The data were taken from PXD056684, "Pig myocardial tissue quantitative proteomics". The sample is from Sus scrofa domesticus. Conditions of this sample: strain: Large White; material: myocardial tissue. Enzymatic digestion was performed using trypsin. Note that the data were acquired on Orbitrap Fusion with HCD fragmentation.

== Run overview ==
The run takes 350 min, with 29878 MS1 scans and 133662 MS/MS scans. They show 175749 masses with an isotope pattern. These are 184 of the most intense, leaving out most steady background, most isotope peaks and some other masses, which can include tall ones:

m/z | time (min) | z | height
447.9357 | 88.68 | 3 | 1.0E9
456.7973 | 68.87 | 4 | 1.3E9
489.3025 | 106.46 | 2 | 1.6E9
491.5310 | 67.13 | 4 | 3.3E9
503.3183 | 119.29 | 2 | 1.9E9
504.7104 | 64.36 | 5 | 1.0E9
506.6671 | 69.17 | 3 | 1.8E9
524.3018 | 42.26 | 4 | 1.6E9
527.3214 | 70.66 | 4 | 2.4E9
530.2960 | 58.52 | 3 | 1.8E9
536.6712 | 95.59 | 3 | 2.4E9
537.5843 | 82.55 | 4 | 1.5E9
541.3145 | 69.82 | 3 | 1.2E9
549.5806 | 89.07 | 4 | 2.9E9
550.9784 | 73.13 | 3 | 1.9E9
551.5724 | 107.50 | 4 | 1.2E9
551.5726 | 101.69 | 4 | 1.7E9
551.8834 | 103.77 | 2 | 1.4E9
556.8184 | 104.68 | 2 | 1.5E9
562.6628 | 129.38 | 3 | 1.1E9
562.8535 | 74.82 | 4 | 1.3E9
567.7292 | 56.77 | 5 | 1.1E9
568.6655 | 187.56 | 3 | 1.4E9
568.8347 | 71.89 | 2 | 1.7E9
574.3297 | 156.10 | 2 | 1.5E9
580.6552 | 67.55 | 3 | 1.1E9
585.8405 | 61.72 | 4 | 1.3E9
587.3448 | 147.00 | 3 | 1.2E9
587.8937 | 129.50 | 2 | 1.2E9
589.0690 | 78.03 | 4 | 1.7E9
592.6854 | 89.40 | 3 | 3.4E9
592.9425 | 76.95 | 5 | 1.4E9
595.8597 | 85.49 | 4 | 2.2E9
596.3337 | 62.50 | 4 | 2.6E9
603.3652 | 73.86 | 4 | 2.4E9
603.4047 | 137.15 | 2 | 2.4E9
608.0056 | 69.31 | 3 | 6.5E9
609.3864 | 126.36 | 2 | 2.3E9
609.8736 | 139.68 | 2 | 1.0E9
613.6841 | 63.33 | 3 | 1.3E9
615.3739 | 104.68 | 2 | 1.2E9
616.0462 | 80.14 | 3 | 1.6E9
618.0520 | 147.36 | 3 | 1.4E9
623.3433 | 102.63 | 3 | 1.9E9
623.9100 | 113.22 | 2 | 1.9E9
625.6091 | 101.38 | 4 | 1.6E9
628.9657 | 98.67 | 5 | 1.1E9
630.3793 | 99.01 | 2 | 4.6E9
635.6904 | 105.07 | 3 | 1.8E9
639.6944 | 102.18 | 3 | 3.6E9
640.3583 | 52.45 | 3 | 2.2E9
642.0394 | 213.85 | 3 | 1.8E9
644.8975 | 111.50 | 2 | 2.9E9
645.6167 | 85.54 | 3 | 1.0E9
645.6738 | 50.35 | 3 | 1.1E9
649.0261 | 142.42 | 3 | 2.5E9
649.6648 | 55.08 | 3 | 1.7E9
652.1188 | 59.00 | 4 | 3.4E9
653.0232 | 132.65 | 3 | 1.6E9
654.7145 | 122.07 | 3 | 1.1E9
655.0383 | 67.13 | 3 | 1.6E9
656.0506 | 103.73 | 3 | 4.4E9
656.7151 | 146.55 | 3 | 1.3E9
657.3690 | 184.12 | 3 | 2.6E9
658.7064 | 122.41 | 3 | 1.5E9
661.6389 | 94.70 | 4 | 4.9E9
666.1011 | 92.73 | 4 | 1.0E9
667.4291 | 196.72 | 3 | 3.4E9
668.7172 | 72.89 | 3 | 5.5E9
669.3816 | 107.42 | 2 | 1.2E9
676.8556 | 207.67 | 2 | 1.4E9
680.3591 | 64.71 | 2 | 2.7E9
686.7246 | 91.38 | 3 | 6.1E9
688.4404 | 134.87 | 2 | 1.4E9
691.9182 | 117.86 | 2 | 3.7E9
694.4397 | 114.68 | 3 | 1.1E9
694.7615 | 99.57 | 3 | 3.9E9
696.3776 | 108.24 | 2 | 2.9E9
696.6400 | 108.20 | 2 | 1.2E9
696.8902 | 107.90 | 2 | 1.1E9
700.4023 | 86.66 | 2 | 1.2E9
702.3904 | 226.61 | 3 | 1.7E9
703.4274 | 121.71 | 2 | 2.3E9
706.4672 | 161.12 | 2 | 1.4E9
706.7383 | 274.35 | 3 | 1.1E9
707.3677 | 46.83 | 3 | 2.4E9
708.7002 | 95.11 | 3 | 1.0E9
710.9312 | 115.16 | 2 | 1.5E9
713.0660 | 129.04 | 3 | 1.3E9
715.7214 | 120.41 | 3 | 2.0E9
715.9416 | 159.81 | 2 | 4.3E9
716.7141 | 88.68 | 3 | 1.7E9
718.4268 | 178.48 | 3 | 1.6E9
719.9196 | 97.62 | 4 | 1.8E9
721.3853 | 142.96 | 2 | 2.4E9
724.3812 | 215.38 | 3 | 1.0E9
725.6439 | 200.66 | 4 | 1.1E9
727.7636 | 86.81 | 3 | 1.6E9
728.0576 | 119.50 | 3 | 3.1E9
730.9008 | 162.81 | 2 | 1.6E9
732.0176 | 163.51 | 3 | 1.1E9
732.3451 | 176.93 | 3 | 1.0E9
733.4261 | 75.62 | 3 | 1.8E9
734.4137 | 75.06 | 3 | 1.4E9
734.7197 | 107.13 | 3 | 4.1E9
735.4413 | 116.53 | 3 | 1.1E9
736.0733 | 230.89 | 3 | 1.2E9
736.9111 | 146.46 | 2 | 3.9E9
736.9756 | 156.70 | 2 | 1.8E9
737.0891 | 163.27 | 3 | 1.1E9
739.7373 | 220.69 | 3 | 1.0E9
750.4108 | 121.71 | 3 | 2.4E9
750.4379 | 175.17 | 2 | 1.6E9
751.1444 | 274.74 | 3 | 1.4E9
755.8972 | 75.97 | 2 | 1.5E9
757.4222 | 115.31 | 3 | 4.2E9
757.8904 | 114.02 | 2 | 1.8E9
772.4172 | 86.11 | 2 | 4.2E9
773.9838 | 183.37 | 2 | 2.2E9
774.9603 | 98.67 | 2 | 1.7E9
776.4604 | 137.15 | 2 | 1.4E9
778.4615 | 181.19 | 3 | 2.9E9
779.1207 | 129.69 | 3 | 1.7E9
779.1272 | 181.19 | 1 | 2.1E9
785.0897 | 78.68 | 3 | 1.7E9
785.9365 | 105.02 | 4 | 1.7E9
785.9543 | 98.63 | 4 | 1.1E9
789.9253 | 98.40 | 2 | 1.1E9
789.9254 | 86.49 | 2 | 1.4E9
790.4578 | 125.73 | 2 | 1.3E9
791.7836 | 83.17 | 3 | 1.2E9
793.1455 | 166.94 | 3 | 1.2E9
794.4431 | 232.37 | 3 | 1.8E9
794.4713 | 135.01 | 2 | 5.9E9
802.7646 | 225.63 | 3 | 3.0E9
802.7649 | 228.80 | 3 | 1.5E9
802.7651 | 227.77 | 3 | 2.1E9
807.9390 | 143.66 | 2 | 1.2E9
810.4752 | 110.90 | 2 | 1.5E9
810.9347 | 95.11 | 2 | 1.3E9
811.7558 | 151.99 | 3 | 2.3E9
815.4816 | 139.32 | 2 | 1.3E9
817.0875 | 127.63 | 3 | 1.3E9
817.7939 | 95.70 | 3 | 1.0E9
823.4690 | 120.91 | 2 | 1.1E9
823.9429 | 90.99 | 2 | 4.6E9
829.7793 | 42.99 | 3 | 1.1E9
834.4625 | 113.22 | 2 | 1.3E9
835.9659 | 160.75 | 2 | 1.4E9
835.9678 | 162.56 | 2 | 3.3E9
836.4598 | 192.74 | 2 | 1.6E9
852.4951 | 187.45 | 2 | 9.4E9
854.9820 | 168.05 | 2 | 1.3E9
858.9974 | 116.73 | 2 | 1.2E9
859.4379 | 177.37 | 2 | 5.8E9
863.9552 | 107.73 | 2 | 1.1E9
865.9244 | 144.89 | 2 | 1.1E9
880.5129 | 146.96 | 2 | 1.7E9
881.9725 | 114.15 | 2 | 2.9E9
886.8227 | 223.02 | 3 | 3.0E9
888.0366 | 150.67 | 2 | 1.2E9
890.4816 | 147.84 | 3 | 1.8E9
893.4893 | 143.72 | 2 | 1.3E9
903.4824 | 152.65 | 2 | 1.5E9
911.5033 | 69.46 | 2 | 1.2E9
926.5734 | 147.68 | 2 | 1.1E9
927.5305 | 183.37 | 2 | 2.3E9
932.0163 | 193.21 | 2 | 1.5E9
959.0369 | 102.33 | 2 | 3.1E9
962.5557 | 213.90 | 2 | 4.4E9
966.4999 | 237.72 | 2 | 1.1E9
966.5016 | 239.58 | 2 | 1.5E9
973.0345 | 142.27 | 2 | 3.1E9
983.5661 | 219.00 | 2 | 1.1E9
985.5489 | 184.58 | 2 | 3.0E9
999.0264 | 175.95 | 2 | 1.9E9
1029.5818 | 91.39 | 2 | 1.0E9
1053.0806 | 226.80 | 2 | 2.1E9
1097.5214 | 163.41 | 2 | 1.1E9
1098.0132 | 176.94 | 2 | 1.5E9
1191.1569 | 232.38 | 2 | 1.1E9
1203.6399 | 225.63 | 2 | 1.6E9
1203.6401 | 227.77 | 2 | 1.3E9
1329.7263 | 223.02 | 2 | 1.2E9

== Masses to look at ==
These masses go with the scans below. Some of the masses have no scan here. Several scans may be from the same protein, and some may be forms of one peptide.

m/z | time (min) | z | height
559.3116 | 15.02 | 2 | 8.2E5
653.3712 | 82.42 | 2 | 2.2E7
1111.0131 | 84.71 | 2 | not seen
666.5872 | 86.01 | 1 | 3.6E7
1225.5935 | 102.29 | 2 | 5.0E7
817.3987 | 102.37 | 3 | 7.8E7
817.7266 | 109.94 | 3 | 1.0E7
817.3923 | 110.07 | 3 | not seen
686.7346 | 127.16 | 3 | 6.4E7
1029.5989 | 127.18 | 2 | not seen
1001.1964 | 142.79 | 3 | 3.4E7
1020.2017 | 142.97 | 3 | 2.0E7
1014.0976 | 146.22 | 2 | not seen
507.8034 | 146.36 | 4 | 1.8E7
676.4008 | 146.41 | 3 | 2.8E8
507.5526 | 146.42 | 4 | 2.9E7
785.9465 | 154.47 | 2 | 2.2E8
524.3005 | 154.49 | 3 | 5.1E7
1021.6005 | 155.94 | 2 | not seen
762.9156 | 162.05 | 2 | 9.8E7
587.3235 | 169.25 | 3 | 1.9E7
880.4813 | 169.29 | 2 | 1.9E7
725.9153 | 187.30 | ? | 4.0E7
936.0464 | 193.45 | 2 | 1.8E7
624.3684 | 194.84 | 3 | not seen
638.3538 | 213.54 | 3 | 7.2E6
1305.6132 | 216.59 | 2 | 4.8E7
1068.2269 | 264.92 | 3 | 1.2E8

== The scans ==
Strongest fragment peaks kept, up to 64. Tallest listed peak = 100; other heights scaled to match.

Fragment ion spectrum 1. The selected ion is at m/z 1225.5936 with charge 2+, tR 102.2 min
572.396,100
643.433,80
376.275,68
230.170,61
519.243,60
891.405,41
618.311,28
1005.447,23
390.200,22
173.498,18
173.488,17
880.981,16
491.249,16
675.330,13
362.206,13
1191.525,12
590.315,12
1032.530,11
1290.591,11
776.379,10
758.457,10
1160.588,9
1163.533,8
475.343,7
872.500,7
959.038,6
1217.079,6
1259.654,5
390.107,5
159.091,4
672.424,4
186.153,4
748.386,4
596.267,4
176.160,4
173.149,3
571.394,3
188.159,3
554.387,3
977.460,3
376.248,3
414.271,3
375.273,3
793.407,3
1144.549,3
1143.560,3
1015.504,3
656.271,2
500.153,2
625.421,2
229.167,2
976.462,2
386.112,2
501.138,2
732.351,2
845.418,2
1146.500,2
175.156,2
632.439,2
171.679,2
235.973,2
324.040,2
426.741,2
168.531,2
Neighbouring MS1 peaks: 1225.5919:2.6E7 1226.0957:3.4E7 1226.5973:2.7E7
Assignment: (+229.16)-C(+57.02)EVGTDNWVQC(+57.02)NDAPVK(+229.16) 0.99
Fragment assignments:
572.396	y(3)
643.433	y(4)
376.275	y(1)
230.170	cleaved tag
519.243	b(2)
891.405	b(6)
618.311	b(3)
1005.447	b(7)
390.200	b(1)
491.249	a(2)
675.330	b(4)
362.206	a(1)
1191.525	b(8)
590.315	a(3)
1032.530	y(7)
1290.591	b(9)
776.379	b(5)
758.457	y(5)
1160.588	y(8)
1163.533	a(8)
475.343	y(2)
872.500	y(6)
1217.079	precursor-NH3++
1259.654	y(9)
390.107	internal C(+57.02)ND
159.091	immonium W
748.386	a(5)
554.387	y(3)-H2O
1143.560	y(8)-NH3
1015.504	y(7)-NH3
625.421	y(4)-H2O

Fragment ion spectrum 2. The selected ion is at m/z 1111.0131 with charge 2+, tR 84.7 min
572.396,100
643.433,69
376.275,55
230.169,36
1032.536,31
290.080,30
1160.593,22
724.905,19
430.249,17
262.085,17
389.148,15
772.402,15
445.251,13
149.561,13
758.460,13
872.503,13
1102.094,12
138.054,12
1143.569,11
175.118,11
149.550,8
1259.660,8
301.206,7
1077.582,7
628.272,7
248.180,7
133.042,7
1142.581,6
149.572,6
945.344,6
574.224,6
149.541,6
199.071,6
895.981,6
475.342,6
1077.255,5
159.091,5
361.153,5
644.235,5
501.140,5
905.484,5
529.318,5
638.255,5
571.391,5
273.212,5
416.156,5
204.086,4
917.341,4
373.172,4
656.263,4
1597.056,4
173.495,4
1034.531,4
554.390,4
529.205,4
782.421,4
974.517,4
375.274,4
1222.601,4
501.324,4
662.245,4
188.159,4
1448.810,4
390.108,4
Against scan 1, this peptide measures about 229.16 Da lighter. Shared peaks include scan 1's y(2), y(3), y(4), y(5), y(6), y(7), y(8) and y(9). Moved by the same mass: scan 1's b(2) to 290.080, b(3) to 389.148, b(6) to 662.245.
Assignment: C(+57.02)EVGTDNWVQC(+57.02)NDAPVK(+229.16) 0.99
Fragment assignments:
572.396	y(3)
643.433	y(4)
376.275	y(1)
230.169	cleaved tag
1032.536	y(7)
290.080	b(2)
1160.593	y(8)
262.085	a(2)
389.148	b(3)
758.460	y(5)
872.503	y(6)
1143.569	y(8)-NH3
1259.660	y(9)
133.042	a(1)
1142.581	y(8)-H2O
945.344	b(8)-NH3
475.342	y(2)
159.091	immonium W
361.153	a(3)
644.235	b(6)-H2O
416.156	internal DNW
373.172	internal VGTD
529.205	b(5)-H2O
662.245	b(6)
390.108	internal C(+57.02)ND

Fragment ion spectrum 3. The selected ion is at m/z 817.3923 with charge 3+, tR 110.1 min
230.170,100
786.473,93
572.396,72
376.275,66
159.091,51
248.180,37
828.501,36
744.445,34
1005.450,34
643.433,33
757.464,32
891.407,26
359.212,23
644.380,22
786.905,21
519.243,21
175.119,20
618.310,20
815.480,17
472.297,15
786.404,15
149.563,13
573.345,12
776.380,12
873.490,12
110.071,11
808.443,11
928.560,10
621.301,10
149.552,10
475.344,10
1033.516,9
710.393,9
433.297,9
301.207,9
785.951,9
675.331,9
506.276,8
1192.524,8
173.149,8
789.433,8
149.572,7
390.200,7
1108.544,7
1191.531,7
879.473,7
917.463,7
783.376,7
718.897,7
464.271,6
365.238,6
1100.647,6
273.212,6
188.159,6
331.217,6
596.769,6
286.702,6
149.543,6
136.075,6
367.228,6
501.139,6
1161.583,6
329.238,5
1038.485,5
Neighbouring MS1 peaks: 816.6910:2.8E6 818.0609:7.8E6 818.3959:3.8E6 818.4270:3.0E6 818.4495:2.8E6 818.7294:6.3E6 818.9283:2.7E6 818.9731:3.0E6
The same neutral mass as scan 1, in a different charge state, but 8 min later. Recurring here: that scan's b(5), b(6), b(7), b(8), y(1), y(2), y(3) and y(4).
Assignment: (+229.16)-C(+57.02)EVGTDNWVQC(+57.02)NDAPVK(+229.16) 0.90
Fragment assignments:
230.170	cleaved tag
572.396	y(3)
376.275	y(1)
159.091	immonium W
1005.450	b(7)
643.433	y(4)
891.407	b(6)
519.243	b(2)
618.310	b(3)
776.380	b(5)
475.344	y(2)
675.331	b(4)
390.200	b(1)
1191.531	b(8)
286.702	y(3)++

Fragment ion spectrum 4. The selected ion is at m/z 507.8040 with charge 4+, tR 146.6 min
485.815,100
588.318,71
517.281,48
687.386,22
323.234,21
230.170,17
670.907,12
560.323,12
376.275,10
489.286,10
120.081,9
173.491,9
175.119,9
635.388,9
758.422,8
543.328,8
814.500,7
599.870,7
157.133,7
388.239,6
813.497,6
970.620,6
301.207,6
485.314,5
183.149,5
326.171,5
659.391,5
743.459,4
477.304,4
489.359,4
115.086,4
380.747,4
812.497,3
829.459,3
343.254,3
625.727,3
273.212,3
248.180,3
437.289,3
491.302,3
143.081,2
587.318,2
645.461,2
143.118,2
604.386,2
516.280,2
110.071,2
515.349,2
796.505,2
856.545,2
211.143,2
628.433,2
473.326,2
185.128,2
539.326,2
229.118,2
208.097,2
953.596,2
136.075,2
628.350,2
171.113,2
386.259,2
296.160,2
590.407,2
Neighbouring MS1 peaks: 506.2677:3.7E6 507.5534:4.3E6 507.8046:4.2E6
Assignment: (+229.16)-ASEAVAALDPLDLK(+229.16)R at M+1 0.99
Fragment assignments:
485.815	y(6)++
588.318	b(4)
517.281	b(3)
687.386	b(5)
323.234	y(3)++
230.170	cleaved tag
670.907	y(10)++
560.323	a(4)
489.286	a(3)
175.119	y(1)
635.388	y(9)++
758.422	b(6)
543.328	y(7)++
599.870	y(8)++
157.133	internal AL-CO
388.239	b(2)
970.620	y(6)
301.207	b(1)
183.149	internal PL-CO
326.171	internal LDP
659.391	a(5)
743.459	y(4)-NH3
477.304	y(6)-NH3++
115.086	internal AA-CO
380.747	y(4)++
829.459	b(7)
273.212	a(1)
437.289	y(5)++
143.081	internal AA
645.461	y(3)
143.118	internal AV-CO
515.349	y(2)-NH3
856.545	y(5)-NH3
211.143	internal PL
628.433	y(3)-NH3
185.128	internal AL
229.118	internal LD
953.596	y(6)-NH3
171.113	internal AV

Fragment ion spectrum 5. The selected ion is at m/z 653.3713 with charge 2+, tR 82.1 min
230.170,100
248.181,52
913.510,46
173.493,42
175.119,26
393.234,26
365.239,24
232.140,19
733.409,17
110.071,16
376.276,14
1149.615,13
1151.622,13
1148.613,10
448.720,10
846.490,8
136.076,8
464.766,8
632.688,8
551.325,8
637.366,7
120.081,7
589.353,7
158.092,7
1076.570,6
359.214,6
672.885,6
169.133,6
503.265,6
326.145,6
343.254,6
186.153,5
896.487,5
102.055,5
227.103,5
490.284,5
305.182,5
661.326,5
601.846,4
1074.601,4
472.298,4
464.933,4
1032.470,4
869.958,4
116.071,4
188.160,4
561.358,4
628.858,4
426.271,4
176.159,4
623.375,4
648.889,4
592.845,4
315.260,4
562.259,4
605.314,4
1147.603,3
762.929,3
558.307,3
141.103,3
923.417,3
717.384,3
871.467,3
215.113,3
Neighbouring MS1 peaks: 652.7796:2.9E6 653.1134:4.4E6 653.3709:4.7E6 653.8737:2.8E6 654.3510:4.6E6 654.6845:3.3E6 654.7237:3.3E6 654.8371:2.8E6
Assignment: (+229.16)-YPVSGLVEGR 0.99
Fragment assignments:
230.170	cleaved tag
913.510	y(9)
175.119	y(1)
393.234	b(1)
365.239	a(1)
232.140	y(2)
733.409	b(5)
846.490	b(6)
136.076	immonium Y
589.353	b(3)
158.092	y(1)-NH3
896.487	y(9)-NH3
102.055	immonium E
490.284	b(2)
1074.601	b(8)
561.358	a(3)
717.384	y(7)
215.113	y(2)-NH3

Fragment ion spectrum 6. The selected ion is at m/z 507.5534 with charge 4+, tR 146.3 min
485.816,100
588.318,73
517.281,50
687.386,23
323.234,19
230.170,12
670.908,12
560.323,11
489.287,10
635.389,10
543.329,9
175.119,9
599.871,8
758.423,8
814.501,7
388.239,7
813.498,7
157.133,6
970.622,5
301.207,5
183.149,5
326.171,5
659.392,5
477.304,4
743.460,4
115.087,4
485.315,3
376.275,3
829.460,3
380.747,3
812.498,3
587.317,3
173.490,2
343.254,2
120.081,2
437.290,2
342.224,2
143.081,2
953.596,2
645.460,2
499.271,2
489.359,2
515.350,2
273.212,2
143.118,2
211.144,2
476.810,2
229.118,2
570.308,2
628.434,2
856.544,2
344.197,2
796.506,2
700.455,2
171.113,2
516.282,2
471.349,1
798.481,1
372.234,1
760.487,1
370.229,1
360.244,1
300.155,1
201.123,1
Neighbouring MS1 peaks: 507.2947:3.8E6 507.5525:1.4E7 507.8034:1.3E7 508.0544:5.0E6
Assignment: (+229.16)-ASEAVAALDPLDLK(+229.16)R 0.99
Fragment assignments:
485.816	y(6)++
588.318	b(4)
517.281	b(3)
687.386	b(5)
323.234	y(3)++
230.170	cleaved tag
670.908	y(10)++
560.323	a(4)
489.287	a(3)
635.389	y(9)++
543.329	y(7)++
175.119	y(1)
599.871	y(8)++
758.423	b(6)
388.239	b(2)
970.622	y(6)
301.207	b(1)
183.149	internal PL-CO
326.171	internal LDP
659.392	a(5)
477.304	y(6)-NH3++
743.460	y(4)-NH3
115.087	internal AA-CO
829.460	b(7)
380.747	y(4)++
437.290	y(5)++
143.081	internal AA
953.596	y(6)-NH3
645.460	y(3)
499.271	b(3)-H2O
515.350	y(2)-NH3
273.212	a(1)
143.118	internal AV-CO
211.144	internal PL
476.810	y(6)-H2O++
229.118	internal LD
570.308	b(4)-H2O
628.434	y(3)-NH3
856.544	y(5)-NH3
171.113	internal AV
471.349	internal LK(+229.16)
372.234	y(4)-NH3++
760.487	y(4)
370.229	b(2)-H2O
360.244	a(2)
300.155	internal EAV
201.123	internal LD-CO

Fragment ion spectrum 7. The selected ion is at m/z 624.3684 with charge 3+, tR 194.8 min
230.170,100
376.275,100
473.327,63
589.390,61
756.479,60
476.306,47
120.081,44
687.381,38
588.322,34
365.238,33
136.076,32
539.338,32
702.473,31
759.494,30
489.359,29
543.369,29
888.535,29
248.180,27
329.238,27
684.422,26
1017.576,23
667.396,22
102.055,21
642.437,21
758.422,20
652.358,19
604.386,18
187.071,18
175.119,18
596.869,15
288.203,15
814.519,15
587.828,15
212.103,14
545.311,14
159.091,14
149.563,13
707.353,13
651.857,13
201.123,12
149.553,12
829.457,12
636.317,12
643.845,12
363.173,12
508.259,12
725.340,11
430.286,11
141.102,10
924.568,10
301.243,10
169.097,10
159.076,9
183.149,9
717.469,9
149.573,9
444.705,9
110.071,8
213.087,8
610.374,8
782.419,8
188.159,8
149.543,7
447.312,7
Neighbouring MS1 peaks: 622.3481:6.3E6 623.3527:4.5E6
Against scan 6, this peptide measures about 156.10 Da lighter. Shared peaks include that scan's b(4), b(5), b(6) and b(7). Shifted by that mass: scan 6's y(3) to 489.359 (y(2) here), y(4) to 604.386 (y(3) here), y(6) to 814.519 (y(5) here).
Assignment: (+229.16)-ASEAVAALDPLDLK(+229.16) 0.99
Fragment assignments:
230.170	cleaved tag
376.275	y(1)
687.381	b(5)
588.322	b(4)
489.359	y(2)
102.055	immonium E
758.422	b(6)
604.386	y(3)
814.519	y(5)
829.457	b(7)
717.469	y(4)
Another precursor seems to contribute: (+229.16)-SLLVNPALFPNPK(+229.16), 3+, precursor 623.38. Ions: b(2) 430.286, y(2) 473.327, b(3) 543.369, b(4) 642.437, y(4) 684.422, b(5) 756.479, b(7) 924.568

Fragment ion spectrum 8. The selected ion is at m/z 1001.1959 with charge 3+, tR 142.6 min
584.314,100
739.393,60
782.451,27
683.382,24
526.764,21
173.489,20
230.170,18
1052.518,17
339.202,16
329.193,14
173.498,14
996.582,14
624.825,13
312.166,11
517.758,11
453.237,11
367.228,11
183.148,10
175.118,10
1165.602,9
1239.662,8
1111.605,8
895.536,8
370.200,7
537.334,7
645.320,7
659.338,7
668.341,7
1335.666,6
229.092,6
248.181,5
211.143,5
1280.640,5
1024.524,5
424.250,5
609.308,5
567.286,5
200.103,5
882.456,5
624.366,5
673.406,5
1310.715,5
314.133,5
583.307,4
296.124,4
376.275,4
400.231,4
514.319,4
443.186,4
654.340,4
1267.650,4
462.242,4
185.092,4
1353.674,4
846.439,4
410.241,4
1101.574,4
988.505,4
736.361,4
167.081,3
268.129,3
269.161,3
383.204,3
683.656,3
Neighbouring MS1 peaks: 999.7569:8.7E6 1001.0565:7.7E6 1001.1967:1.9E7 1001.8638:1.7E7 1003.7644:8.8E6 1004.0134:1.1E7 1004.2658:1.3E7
Assignment: (+229.16)-HGLSDPSEITSPIQAQDTIVVPSAPGR 0.99
Fragment assignments:
584.314	y(6)
739.393	b(5)
782.451	y(8)
683.382	y(7)
526.764	b(8)++
230.170	cleaved tag
1052.518	b(8)
339.202	internal PIQ
329.193	y(3)
996.582	y(10)
624.825	b(10)-H2O++
312.166	y(3)-NH3
517.758	b(8)-H2O++
453.237	b(7)-H2O++
367.228	b(1)
183.148	internal PI-CO
175.118	y(1)
1165.602	b(9)
1239.662	y(12)
1111.605	y(11)
895.536	y(9)
370.200	b(5)++
537.334	b(3)
668.341	b(11)-H2O++
1335.666	b(11)-H2O
211.143	internal PI
1024.524	a(8)
424.250	b(2)
567.286	y(6)-NH3
200.103	internal QA
624.366	b(4)
1310.715	y(13)
314.133	internal PSE
583.307	b(9)++
296.124	internal PSE-H2O
400.231	y(4)
443.186	internal QAQD
462.242	b(7)++
185.092	internal PS
1353.674	b(11)
846.439	b(14)++
410.241	internal PIQA
1101.574	b(19)-H2O++
167.081	internal PS-H2O
383.204	y(4)-NH3

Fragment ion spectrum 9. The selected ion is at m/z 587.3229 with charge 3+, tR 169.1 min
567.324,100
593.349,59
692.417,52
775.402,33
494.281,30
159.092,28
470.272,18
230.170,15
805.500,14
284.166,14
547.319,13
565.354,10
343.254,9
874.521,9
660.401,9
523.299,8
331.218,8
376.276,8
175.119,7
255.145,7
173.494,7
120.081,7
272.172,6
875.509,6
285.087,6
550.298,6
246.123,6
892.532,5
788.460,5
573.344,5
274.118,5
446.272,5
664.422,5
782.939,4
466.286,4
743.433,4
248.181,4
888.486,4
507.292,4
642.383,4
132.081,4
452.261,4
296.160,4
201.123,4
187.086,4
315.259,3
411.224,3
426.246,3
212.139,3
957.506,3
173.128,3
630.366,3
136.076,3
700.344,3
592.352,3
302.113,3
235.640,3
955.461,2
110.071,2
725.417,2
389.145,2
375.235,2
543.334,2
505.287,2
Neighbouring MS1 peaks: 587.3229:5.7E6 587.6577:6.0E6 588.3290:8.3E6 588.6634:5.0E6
Assignment: (+229.16)-TYVVLSWDPPTPR 0.99
Fragment assignments:
567.324	y(5)
593.349	b(3)
692.417	b(4)
494.281	b(2)
159.092	immonium W
470.272	y(4)
230.170	cleaved tag
805.500	b(5)
284.166	y(5)++
565.354	a(3)
874.521	b(6)-H2O
331.218	b(1)
175.119	y(1)
255.145	y(2)-NH3
272.172	y(2)
550.298	y(5)-NH3
246.123	internal SW-CO
892.532	b(6)
274.118	internal SW
664.422	a(4)
466.286	a(2)
452.261	y(4)-H2O
296.160	internal PPT
201.123	internal LS
173.128	internal LS-CO
136.076	immonium Y
302.113	internal WD
235.640	y(4)++
955.461	y(8)
389.145	internal SWD

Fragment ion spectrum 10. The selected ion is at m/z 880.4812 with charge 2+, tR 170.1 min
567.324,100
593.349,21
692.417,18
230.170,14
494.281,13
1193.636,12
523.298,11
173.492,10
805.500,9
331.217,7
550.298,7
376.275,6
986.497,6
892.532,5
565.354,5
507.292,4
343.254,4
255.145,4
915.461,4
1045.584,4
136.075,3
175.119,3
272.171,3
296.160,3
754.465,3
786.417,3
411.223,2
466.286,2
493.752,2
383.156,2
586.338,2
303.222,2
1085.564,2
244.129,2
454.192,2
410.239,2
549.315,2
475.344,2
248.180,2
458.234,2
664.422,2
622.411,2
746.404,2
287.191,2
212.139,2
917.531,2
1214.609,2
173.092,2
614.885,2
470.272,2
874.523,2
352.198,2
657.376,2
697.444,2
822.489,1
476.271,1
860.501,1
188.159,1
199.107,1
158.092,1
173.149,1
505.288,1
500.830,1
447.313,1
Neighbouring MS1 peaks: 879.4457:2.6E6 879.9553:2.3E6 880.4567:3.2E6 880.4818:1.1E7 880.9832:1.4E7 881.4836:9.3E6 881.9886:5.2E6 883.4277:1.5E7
Same neutral mass as scan 9, at another charge. Recurring here: that scan's b(3), b(4), b(5), b(6), y(1), y(2), y(4) and y(5).
Assignment: (+229.16)-TYVVLSWDPPTPR 0.99
Fragment assignments:
567.324	y(5)
593.349	b(3)
692.417	b(4)
230.170	cleaved tag
494.281	b(2)
1193.636	b(8)
805.500	b(5)
331.217	b(1)
550.298	y(5)-NH3
892.532	b(6)
565.354	a(3)
255.145	y(2)-NH3
136.075	immonium Y
175.119	y(1)
272.171	y(2)
296.160	internal PPT
466.286	a(2)
303.222	a(1)
549.315	y(5)-H2O
664.422	a(4)
470.272	y(4)
874.523	b(6)-H2O
476.271	b(2)-H2O
199.107	internal PT
158.092	y(1)-NH3

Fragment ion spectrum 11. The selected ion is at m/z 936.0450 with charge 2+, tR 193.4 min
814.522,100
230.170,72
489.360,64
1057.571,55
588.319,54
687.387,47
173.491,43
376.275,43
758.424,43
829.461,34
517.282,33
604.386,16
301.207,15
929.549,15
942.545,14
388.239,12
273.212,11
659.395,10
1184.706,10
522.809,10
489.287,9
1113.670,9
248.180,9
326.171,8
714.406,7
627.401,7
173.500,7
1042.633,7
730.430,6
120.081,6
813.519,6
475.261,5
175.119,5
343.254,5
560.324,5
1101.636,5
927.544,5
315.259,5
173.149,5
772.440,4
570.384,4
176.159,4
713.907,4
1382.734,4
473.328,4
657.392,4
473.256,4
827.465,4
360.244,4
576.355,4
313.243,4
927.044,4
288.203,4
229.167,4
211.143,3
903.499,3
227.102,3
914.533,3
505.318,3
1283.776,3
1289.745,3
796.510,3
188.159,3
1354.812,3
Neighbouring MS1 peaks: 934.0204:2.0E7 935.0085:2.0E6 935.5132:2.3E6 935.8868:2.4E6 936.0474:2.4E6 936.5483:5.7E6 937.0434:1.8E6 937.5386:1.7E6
The same neutral mass as scan 7, at another charge. Recurring here: that scan's b(4), b(5), b(6), b(7), y(1), y(2), y(3) and y(5).
Assignment: (+229.16)-ASEAVAALDPLDLK(+229.16) 0.99
Fragment assignments:
814.522	y(5)
230.170	cleaved tag
489.360	y(2)
1057.571	b(9)
588.319	b(4)
687.387	b(5)
376.275	y(1)
758.424	b(6)
829.461	b(7)
517.282	b(3)
604.386	y(3)
301.207	b(1)
929.549	y(6)
942.545	b(8)
388.239	b(2)
273.212	a(1)
659.395	a(5)
1184.706	y(9)
489.287	a(3)
1113.670	y(8)
326.171	internal LDP
1042.633	y(7)
730.430	a(6)
560.324	a(4)
927.544	precursor-H2O++ isotope
1382.734	b(12)
360.244	a(2)
927.044	precursor-H2O++
211.143	internal PL
1283.776	y(10)
796.510	y(5)-H2O
1354.812	y(11)

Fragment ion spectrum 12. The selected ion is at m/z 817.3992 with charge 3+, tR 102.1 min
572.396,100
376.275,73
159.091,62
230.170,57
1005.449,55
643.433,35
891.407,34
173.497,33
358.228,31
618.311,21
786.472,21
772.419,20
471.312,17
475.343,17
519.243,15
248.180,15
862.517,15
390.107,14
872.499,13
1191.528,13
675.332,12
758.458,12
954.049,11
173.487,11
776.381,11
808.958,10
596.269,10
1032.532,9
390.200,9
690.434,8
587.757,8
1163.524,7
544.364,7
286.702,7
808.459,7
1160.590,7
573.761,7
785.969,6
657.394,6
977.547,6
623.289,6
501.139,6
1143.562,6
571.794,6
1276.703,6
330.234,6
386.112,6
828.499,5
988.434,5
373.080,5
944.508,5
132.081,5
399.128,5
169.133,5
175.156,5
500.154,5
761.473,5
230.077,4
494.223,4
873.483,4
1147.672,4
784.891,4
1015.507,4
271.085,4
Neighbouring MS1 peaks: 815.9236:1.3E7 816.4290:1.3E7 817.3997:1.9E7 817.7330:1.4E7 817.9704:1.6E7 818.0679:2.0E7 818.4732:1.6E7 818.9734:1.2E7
Same neutral mass as scan 1, at another charge and at about the same time. The peaks in common include that scan's y(1), y(2), y(3), y(4), y(5), y(6), y(7) and y(8).
Assignment: (+229.16)-C(+57.02)EVGTDNWVQC(+57.02)NDAPVK(+229.16) 0.99
Fragment assignments:
572.396	y(3)
376.275	y(1)
159.091	immonium W
230.170	cleaved tag
1005.449	b(7)
643.433	y(4)
891.407	b(6)
618.311	b(3)
475.343	y(2)
519.243	b(2)
390.107	internal C(+57.02)ND
872.499	y(6)
1191.528	b(8)
675.332	b(4)
758.458	y(5)
776.381	b(5)
1032.532	y(7)
390.200	b(1)
286.702	y(3)++
1160.590	y(8)
1143.562	y(8)-NH3
571.794	y(8)-H2O++
230.077	internal DN
1015.507	y(7)-NH3

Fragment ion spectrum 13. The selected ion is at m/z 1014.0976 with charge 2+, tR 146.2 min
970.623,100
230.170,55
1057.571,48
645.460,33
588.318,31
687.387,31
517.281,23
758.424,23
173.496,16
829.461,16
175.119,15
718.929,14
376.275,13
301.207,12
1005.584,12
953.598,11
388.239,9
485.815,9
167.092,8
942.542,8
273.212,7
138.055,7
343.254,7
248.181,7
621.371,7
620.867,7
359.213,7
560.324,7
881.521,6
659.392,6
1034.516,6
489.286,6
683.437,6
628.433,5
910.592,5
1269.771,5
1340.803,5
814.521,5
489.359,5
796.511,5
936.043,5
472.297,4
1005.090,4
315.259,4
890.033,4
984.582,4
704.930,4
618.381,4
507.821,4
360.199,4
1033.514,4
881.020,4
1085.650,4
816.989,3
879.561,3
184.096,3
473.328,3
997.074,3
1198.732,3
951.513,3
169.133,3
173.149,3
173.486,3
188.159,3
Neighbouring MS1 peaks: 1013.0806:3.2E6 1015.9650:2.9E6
The same neutral mass as scan 6, at another charge and at about the same time. The peaks in common include scan 6's b(3), b(4), b(5), b(6), b(7), y(1), y(3) and y(6).
Assignment: (+229.16)-ASEAVAALDPLDLK(+229.16)R 0.99
Fragment assignments:
970.623	y(6)
230.170	cleaved tag
1057.571	b(9)
645.460	y(3)
588.318	b(4)
687.387	b(5)
517.281	b(3)
758.424	b(6)
829.461	b(7)
175.119	y(1)
301.207	b(1)
1005.584	precursor-NH3++
953.598	y(6)-NH3
388.239	b(2)
942.542	b(8)
273.212	a(1)
560.324	a(4)
659.392	a(5)
489.286	a(3)
628.433	y(3)-NH3
1269.771	y(9)
1340.803	y(10)
796.511	internal PLDLK(+229.16)
1005.090	precursor-H2O++
1085.650	y(7)
1198.732	y(8)

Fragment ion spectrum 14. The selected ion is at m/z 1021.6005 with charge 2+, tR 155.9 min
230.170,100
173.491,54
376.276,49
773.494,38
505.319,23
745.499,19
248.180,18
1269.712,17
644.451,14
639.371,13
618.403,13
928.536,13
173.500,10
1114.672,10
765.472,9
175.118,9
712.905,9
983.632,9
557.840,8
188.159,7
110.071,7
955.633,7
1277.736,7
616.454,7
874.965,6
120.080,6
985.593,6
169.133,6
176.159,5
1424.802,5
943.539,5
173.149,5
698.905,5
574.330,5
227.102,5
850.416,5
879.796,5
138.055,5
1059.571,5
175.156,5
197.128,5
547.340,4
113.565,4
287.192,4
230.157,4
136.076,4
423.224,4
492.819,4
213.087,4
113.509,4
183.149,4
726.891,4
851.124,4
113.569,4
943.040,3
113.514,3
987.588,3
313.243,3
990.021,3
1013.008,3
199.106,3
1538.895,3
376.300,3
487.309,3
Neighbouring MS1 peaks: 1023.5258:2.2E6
Assignment: (+229.16)-GK(+229.16)EPLMYFIEK(+229.16) 0.99
Fragment assignments:
230.170	cleaved tag
376.276	y(1)
773.494	b(3)
505.319	y(2)
745.499	a(3)
1269.712	y(8)
644.451	b(2)
639.371	b(7)++
618.403	y(3)
928.536	y(5)
1114.672	b(6)
765.472	y(4)
712.905	b(8)++
983.632	b(5)
557.840	b(6)++
955.633	a(5)
1277.736	b(7)
616.454	a(2)
120.080	immonium F
1424.802	b(8)
227.102	internal EP
1059.571	y(6)
287.192	b(1)
136.076	immonium Y
199.106	internal EP-CO
487.309	y(2)-H2O

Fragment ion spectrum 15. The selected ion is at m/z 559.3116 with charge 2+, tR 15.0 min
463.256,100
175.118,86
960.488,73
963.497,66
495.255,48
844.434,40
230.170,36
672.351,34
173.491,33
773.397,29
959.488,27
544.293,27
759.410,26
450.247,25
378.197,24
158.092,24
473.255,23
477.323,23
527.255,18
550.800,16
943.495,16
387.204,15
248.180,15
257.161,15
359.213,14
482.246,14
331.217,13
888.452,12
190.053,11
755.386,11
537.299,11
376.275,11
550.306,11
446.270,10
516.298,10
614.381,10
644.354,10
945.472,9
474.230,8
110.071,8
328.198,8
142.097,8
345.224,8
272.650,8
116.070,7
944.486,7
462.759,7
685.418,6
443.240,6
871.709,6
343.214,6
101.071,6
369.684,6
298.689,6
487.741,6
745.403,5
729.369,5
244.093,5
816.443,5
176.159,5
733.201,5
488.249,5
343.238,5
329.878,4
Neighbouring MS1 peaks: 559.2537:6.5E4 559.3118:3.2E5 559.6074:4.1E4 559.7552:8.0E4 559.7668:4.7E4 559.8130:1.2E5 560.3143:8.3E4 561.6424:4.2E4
Assignment: (+229.16)-ENAQTAVR 0.99
Fragment assignments:
175.118	y(1)
844.434	b(6)
230.170	cleaved tag
672.351	b(4)
773.397	b(5)
544.293	b(3)
759.410	y(7)
158.092	y(1)-NH3
473.255	b(2)
550.800	precursor-NH3++
943.495	b(7)
257.161	y(2)-NH3
359.213	b(1)
331.217	a(1)
755.386	b(5)-H2O
550.306	precursor-H2O++
446.270	y(4)
516.298	a(3)
644.354	a(4)
328.198	y(3)-NH3
345.224	y(3)
101.071	immonium Q
745.403	a(5)
816.443	a(6)

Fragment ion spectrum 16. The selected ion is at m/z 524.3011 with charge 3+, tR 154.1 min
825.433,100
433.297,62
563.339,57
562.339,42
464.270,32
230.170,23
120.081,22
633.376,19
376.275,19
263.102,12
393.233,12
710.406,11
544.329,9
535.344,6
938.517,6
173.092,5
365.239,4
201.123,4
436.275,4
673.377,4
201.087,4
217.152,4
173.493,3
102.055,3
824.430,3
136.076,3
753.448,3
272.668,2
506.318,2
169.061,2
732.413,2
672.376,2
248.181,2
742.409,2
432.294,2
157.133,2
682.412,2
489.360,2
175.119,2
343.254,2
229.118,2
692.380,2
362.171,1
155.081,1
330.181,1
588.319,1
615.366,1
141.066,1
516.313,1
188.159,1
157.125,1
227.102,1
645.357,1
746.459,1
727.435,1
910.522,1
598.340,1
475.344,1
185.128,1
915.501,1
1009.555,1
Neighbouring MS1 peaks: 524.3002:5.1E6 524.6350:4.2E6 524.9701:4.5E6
Assignment: (+229.16)-YAVFDLAEGK(+229.16) 0.99
Fragment assignments:
825.433	b(5)
433.297	y(2)
563.339	b(3)
562.339	y(3)
464.270	b(2)
230.170	cleaved tag
120.081	immonium F
633.376	y(4)
376.275	y(1)
263.102	internal FD
393.233	b(1)
710.406	b(4)
544.329	y(3)-H2O
535.344	a(3)
938.517	b(6)
173.092	internal AE-CO
365.239	a(1)
201.123	internal DL-CO
436.275	a(2)
201.087	internal AE
217.152	y(2)++
102.055	immonium E
136.076	immonium Y
272.668	y(3)-H2O++
157.133	internal LA-CO
682.412	a(4)
229.118	internal DL
362.171	internal VFD
615.366	y(4)-H2O
746.459	y(5)
910.522	a(6)
185.128	internal LA
1009.555	b(7)

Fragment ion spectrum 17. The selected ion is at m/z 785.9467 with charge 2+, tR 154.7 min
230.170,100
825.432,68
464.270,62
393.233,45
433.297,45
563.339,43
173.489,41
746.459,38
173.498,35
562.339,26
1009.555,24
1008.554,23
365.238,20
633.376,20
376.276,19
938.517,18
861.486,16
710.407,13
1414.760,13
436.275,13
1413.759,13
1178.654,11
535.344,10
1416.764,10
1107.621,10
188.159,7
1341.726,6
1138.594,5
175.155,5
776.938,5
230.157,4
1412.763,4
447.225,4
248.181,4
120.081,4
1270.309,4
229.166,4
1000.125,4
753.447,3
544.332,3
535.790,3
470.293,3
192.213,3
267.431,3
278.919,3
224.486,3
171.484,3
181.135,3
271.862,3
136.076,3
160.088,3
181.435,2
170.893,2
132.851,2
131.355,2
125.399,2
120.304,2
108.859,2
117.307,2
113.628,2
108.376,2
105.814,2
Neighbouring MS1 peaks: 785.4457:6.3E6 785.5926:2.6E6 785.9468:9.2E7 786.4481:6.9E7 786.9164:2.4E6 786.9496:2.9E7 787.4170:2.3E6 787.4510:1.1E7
Same neutral mass as scan 16, at another charge. The peaks in common include that scan's b(5), b(6), b(7), y(1), y(2), y(3), y(4) and y(5).
Assignment: (+229.16)-YAVFDLAEGK(+229.16) 0.99
Fragment assignments:
230.170	cleaved tag
825.432	b(5)
464.270	b(2)
393.233	b(1)
433.297	y(2)
563.339	b(3)
746.459	y(5)
562.339	y(3)
1009.555	b(7)
1008.554	y(7)
365.238	a(1)
633.376	y(4)
376.276	y(1)
938.517	b(6)
861.486	y(6)
710.407	b(4)
436.275	a(2)
1178.654	y(9)
535.344	a(3)
1107.621	y(8)
1138.594	b(8)
776.938	precursor-H2O++
447.225	internal FDLA
120.081	immonium F
544.332	y(3)-H2O
136.076	immonium Y

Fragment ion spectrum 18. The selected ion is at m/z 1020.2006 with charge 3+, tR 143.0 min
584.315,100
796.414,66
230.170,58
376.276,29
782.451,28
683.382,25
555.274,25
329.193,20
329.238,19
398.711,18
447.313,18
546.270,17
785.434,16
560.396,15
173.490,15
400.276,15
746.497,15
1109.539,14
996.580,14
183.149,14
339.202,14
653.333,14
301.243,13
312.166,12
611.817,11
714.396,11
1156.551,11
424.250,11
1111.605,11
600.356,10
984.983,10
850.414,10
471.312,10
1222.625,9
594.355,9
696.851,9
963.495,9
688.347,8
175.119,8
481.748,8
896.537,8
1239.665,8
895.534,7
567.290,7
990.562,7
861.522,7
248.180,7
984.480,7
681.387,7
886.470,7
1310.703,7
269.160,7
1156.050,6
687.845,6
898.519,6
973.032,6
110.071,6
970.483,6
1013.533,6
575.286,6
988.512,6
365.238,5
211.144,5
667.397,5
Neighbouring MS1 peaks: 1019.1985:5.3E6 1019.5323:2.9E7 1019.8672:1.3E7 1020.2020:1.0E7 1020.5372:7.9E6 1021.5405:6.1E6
Compared with scan 8, the neutral mass is about 57.01 Da heavier. The peaks in common include that scan's y(6), y(7), y(8), y(9), y(10), y(11), y(12) and y(13). Shifted by that mass, divided by the ion's charge: scan 8's b(1) to 424.250, b(3) to 594.355, b(4) to 681.387, b(5) to 796.414, b(5)++ to 398.711.
Assignment: (+229.16)-H(+57.02)GLSDPSEITSPIQAQDTIVVPSAPGR 0.75
Fragment assignments:
584.315	y(6)
796.414	b(5)
230.170	cleaved tag
782.451	y(8)
683.382	y(7)
555.274	b(8)++
329.193	y(3)
398.711	b(5)++
546.270	b(8)-H2O++
1109.539	b(8)
996.580	y(10)
183.149	internal PI-CO
339.202	internal PIQ
653.333	b(10)-H2O++
312.166	y(3)-NH3
611.817	b(9)++
424.250	b(1)
1111.605	y(11)
1222.625	b(9)
594.355	b(3)
696.851	b(11)-H2O++
175.119	y(1)
481.748	b(7)-H2O++
896.537	y(9) isotope
1239.665	y(12)
895.534	y(9)
567.290	y(6)-NH3
681.387	b(4)
1310.703	y(13)
110.071	immonium H
211.144	internal PI

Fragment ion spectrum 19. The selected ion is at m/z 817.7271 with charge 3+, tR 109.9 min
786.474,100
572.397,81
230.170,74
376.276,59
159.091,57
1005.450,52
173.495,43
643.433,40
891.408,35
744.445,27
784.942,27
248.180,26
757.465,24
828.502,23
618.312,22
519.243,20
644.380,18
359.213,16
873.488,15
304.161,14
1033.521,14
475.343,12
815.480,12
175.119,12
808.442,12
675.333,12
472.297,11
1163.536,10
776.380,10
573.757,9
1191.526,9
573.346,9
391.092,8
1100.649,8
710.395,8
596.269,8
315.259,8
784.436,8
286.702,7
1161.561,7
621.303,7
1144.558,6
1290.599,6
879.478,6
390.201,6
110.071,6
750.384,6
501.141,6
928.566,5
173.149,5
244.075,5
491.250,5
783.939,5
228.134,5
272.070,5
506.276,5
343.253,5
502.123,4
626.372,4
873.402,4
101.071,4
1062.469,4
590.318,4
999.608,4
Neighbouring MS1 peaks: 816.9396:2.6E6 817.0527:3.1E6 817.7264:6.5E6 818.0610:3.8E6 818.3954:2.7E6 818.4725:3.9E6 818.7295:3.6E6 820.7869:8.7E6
Relative to scan 12, the neutral mass is about 0.98 Da heavier. Shared peaks include that scan's b(6), b(7), b(8), y(1), y(2), y(3), y(3)++ and y(4). Shifted by that mass: scan 12's y(6) to 873.488, y(7) to 1033.521.
Assignment: (+229.16)-C(+57.02)EVGTDNWVQC(+57.02)N(+0.98)DAPVK(+229.16) 0.95
Fragment assignments:
572.397	y(3)
230.170	cleaved tag
376.276	y(1)
159.091	immonium W
1005.450	b(7)
643.433	y(4)
891.408	b(6)
618.312	b(3)
519.243	b(2)
873.488	y(6)
1033.521	y(7)
475.343	y(2)
675.333	b(4)
1163.536	a(8)
776.380	b(5)
1191.526	b(8)
391.092	internal C(+57.02)N(+0.98)D
286.702	y(3)++
1144.558	y(8)-NH3
1290.599	b(9)
390.201	b(1)
491.250	a(2)
228.134	internal VQ
873.402	b(6)-H2O
101.071	immonium Q
590.318	a(3)

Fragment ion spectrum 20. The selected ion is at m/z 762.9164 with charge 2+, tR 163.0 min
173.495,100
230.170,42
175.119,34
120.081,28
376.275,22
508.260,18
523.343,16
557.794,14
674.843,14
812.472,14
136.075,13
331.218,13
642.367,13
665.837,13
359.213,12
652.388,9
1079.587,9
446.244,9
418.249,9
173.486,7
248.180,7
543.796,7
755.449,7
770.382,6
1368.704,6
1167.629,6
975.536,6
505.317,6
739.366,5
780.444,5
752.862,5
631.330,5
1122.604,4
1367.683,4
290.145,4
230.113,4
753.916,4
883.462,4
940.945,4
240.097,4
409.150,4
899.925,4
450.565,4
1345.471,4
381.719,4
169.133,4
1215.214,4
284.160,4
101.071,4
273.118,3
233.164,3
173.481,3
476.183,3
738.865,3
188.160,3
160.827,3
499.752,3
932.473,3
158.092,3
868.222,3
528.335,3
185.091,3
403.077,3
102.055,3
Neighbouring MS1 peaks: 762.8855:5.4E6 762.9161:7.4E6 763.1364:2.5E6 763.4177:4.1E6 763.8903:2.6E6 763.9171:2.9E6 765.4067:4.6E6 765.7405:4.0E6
Assignment: (+229.16)-ESPVLGYFIDR 0.99
Fragment assignments:
230.170	cleaved tag
175.119	y(1)
120.081	immonium F
812.472	b(6)
136.075	immonium Y
331.218	a(1)
642.367	b(4)
359.213	b(1)
1079.587	y(9)
446.244	b(2)
418.249	a(2)
755.449	b(5)
770.382	y(6)
975.536	b(7)
1122.604	b(8)
290.145	y(2)
753.916	precursor-H2O++
883.462	y(7)
284.160	internal SPV
273.118	y(2)-NH3
158.092	y(1)-NH3
102.055	immonium E

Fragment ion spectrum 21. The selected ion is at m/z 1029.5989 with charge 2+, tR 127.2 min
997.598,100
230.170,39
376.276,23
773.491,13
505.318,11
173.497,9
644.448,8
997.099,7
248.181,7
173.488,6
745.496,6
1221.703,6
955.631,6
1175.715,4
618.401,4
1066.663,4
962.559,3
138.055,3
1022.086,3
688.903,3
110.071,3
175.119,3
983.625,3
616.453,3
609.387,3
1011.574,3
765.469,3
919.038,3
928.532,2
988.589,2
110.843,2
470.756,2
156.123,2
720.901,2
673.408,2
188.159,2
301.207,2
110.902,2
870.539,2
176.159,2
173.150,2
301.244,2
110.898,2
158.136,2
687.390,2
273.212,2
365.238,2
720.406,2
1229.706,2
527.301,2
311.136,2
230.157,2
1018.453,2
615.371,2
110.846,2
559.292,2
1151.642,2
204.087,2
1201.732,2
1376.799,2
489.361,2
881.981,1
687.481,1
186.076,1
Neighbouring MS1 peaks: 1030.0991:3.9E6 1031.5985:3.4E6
Against scan 14, the neutral mass is about 16.00 Da heavier. The peaks in common include scan 14's b(2), b(3), b(5), y(1), y(2), y(3), y(4) and y(5). Shifted by that mass, divided by the ion's charge: that scan's b(8)++ to 720.901.
Assignment: (+229.16)-GK(+229.16)EPLM(+15.99)YFIEK(+229.16) 0.99
Fragment assignments:
997.598	precursor-CH4SO++
230.170	cleaved tag
376.276	y(1)
773.491	b(3)
505.318	y(2)
644.448	b(2)
745.496	a(3)
1221.703	y(8)-CH4SO
955.631	a(5)
618.401	y(3)
1066.663	b(6)-CH4SO
983.625	b(5)
616.453	a(2)
1011.574	y(6)-CH4SO
765.469	y(4)
928.532	y(5)
720.901	b(8)++
870.539	b(4)
1376.799	b(8)-CH4SO

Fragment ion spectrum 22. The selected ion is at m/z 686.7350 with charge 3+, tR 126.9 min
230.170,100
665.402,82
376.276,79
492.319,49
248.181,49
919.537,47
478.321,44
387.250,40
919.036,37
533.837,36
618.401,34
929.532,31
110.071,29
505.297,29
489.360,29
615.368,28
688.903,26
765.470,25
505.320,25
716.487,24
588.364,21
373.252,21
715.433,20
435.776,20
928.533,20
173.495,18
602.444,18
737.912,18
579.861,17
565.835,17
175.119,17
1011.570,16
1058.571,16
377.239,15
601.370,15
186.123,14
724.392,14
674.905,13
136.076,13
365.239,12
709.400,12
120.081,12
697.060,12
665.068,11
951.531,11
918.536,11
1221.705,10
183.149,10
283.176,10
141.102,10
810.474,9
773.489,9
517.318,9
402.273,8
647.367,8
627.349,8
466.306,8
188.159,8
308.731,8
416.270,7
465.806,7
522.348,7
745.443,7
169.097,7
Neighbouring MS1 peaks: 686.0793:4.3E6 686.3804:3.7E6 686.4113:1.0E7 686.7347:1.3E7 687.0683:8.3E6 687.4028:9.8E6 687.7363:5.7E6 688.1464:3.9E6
Same neutral mass as scan 21, in a different charge state and at about the same time. Shared peaks include scan 21's b(3), y(1), y(2), y(3), y(4) and y(5).
Assignment: (+229.16)-GK(+229.16)EPLM(+15.99)YFIEK(+229.16) 0.99
Fragment assignments:
230.170	cleaved tag
665.402	precursor-CH4SO+++
376.276	y(1)
492.319	b(5)++
387.250	b(3)++
618.401	y(3)
765.470	y(4)
505.320	y(2)
435.776	b(4)++
928.533	y(5)
565.835	b(6)++
1011.570	y(6)-CH4SO
601.370	y(3)-NH3
136.076	immonium Y
120.081	immonium F
1221.705	y(8)-CH4SO
773.489	b(3)
647.367	b(7)++

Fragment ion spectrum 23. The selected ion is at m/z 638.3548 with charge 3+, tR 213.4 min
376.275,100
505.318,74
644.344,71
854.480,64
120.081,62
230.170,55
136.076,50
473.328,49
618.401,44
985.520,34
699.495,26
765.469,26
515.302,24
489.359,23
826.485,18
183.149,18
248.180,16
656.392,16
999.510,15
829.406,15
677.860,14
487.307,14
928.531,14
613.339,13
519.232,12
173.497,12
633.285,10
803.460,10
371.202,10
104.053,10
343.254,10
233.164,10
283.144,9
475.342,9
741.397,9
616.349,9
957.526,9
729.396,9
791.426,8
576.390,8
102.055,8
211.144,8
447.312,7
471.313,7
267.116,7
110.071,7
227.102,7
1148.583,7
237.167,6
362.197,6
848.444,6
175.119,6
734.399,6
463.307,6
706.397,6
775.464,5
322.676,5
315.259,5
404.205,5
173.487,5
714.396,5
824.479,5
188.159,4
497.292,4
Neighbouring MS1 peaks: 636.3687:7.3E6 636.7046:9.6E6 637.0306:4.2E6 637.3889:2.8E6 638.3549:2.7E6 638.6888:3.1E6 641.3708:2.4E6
Relative to scan 14, this peptide measures about 129.14 Da lighter. The peaks in common include scan 14's y(1), y(2), y(3), y(4) and y(5). Moved by the same mass: that scan's b(2) to 515.302, b(3) to 644.344, b(5) to 854.480, b(6) to 985.520, b(7) to 1148.583.
Assignment: (+229.16)-GK(+100.02)EPLMYFIEK(+229.16) 0.90
Fragment assignments:
376.275	y(1)
505.318	y(2)
644.344	b(3)
854.480	b(5)
120.081	immonium F
230.170	cleaved tag
136.076	immonium Y
618.401	y(3)
985.520	b(6)
765.469	y(4)
515.302	b(2)
826.485	a(5)
183.149	internal PL-CO
487.307	a(2)
928.531	y(5)
371.202	b(4)++
104.053	immonium M
741.397	b(4)
616.349	a(3)
957.526	a(6)
102.055	immonium E
211.144	internal PL
227.102	internal EP
1148.583	b(7)
362.197	b(4)-H2O++
322.676	b(3)++
497.292	b(2)-H2O

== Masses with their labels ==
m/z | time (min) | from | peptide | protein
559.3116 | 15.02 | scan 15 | (+229.16)-ENAQTAVR | MYOM2
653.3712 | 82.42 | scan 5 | (+229.16)-YPVSGLVEGR | MYOM2
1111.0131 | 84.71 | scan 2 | C(+57.02)EVGTDNWVQC(+57.02)NDAPVK(+229.16) | MYOM2
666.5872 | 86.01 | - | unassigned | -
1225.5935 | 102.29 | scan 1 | (+229.16)-C(+57.02)EVGTDNWVQC(+57.02)NDAPVK(+229.16) | MYOM2
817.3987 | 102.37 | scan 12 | (+229.16)-C(+57.02)EVGTDNWVQC(+57.02)NDAPVK(+229.16) | MYOM2
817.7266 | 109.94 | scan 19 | (+229.16)-C(+57.02)EVGTDNWVQC(+57.02)N(+0.98)DAPVK(+229.16) | MYOM2
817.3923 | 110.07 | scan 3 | (+229.16)-C(+57.02)EVGTDNWVQC(+57.02)NDAPVK(+229.16) | MYOM2
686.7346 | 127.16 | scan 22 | (+229.16)-GK(+229.16)EPLM(+15.99)YFIEK(+229.16) | MYOM2
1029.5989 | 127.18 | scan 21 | (+229.16)-GK(+229.16)EPLM(+15.99)YFIEK(+229.16) | MYOM2
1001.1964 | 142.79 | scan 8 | (+229.16)-HGLSDPSEITSPIQAQDTIVVPSAPGR | MYOM2
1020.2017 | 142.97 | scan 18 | (+229.16)-H(+57.02)GLSDPSEITSPIQAQDTIVVPSAPGR (uncertain) | MYOM2, if the peptide is right
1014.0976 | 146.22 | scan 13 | (+229.16)-ASEAVAALDPLDLK(+229.16)R | MYOM2
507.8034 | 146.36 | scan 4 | (+229.16)-ASEAVAALDPLDLK(+229.16)R at M+1 | MYOM2
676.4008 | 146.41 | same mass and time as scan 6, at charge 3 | (+229.16)-ASEAVAALDPLDLK(+229.16)R | MYOM2
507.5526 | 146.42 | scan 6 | (+229.16)-ASEAVAALDPLDLK(+229.16)R | MYOM2
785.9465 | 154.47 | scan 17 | (+229.16)-YAVFDLAEGK(+229.16) | MYOM2
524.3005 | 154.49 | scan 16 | (+229.16)-YAVFDLAEGK(+229.16) | MYOM2
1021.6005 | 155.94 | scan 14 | (+229.16)-GK(+229.16)EPLMYFIEK(+229.16) | MYOM2
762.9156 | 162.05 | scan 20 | (+229.16)-ESPVLGYFIDR | MYOM2
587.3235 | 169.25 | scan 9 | (+229.16)-TYVVLSWDPPTPR | MYOM2
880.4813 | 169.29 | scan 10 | (+229.16)-TYVVLSWDPPTPR | MYOM2
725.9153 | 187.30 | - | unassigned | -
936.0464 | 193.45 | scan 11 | (+229.16)-ASEAVAALDPLDLK(+229.16) | MYOM2
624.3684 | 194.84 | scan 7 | (+229.16)-ASEAVAALDPLDLK(+229.16) | MYOM2
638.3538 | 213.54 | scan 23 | (+229.16)-GK(+100.02)EPLMYFIEK(+229.16) | MYOM2
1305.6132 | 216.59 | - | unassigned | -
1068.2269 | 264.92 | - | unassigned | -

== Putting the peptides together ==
- Scans 1, 2, 3, 4, 5, 6, 7, 8, 9, 10, 11, 12, 13, 14, 15, 16, 17, 19, 20, 21, 22 and 23: 10 peptides of Myomesin 2 (MYOM2, A0A8D1E6J6). These scans cover residues 433-460, 464-473, 493-507, 547-570, 581-588, 592-601 and 613-639 of its 1484 residues. Scan 18 may belong here too.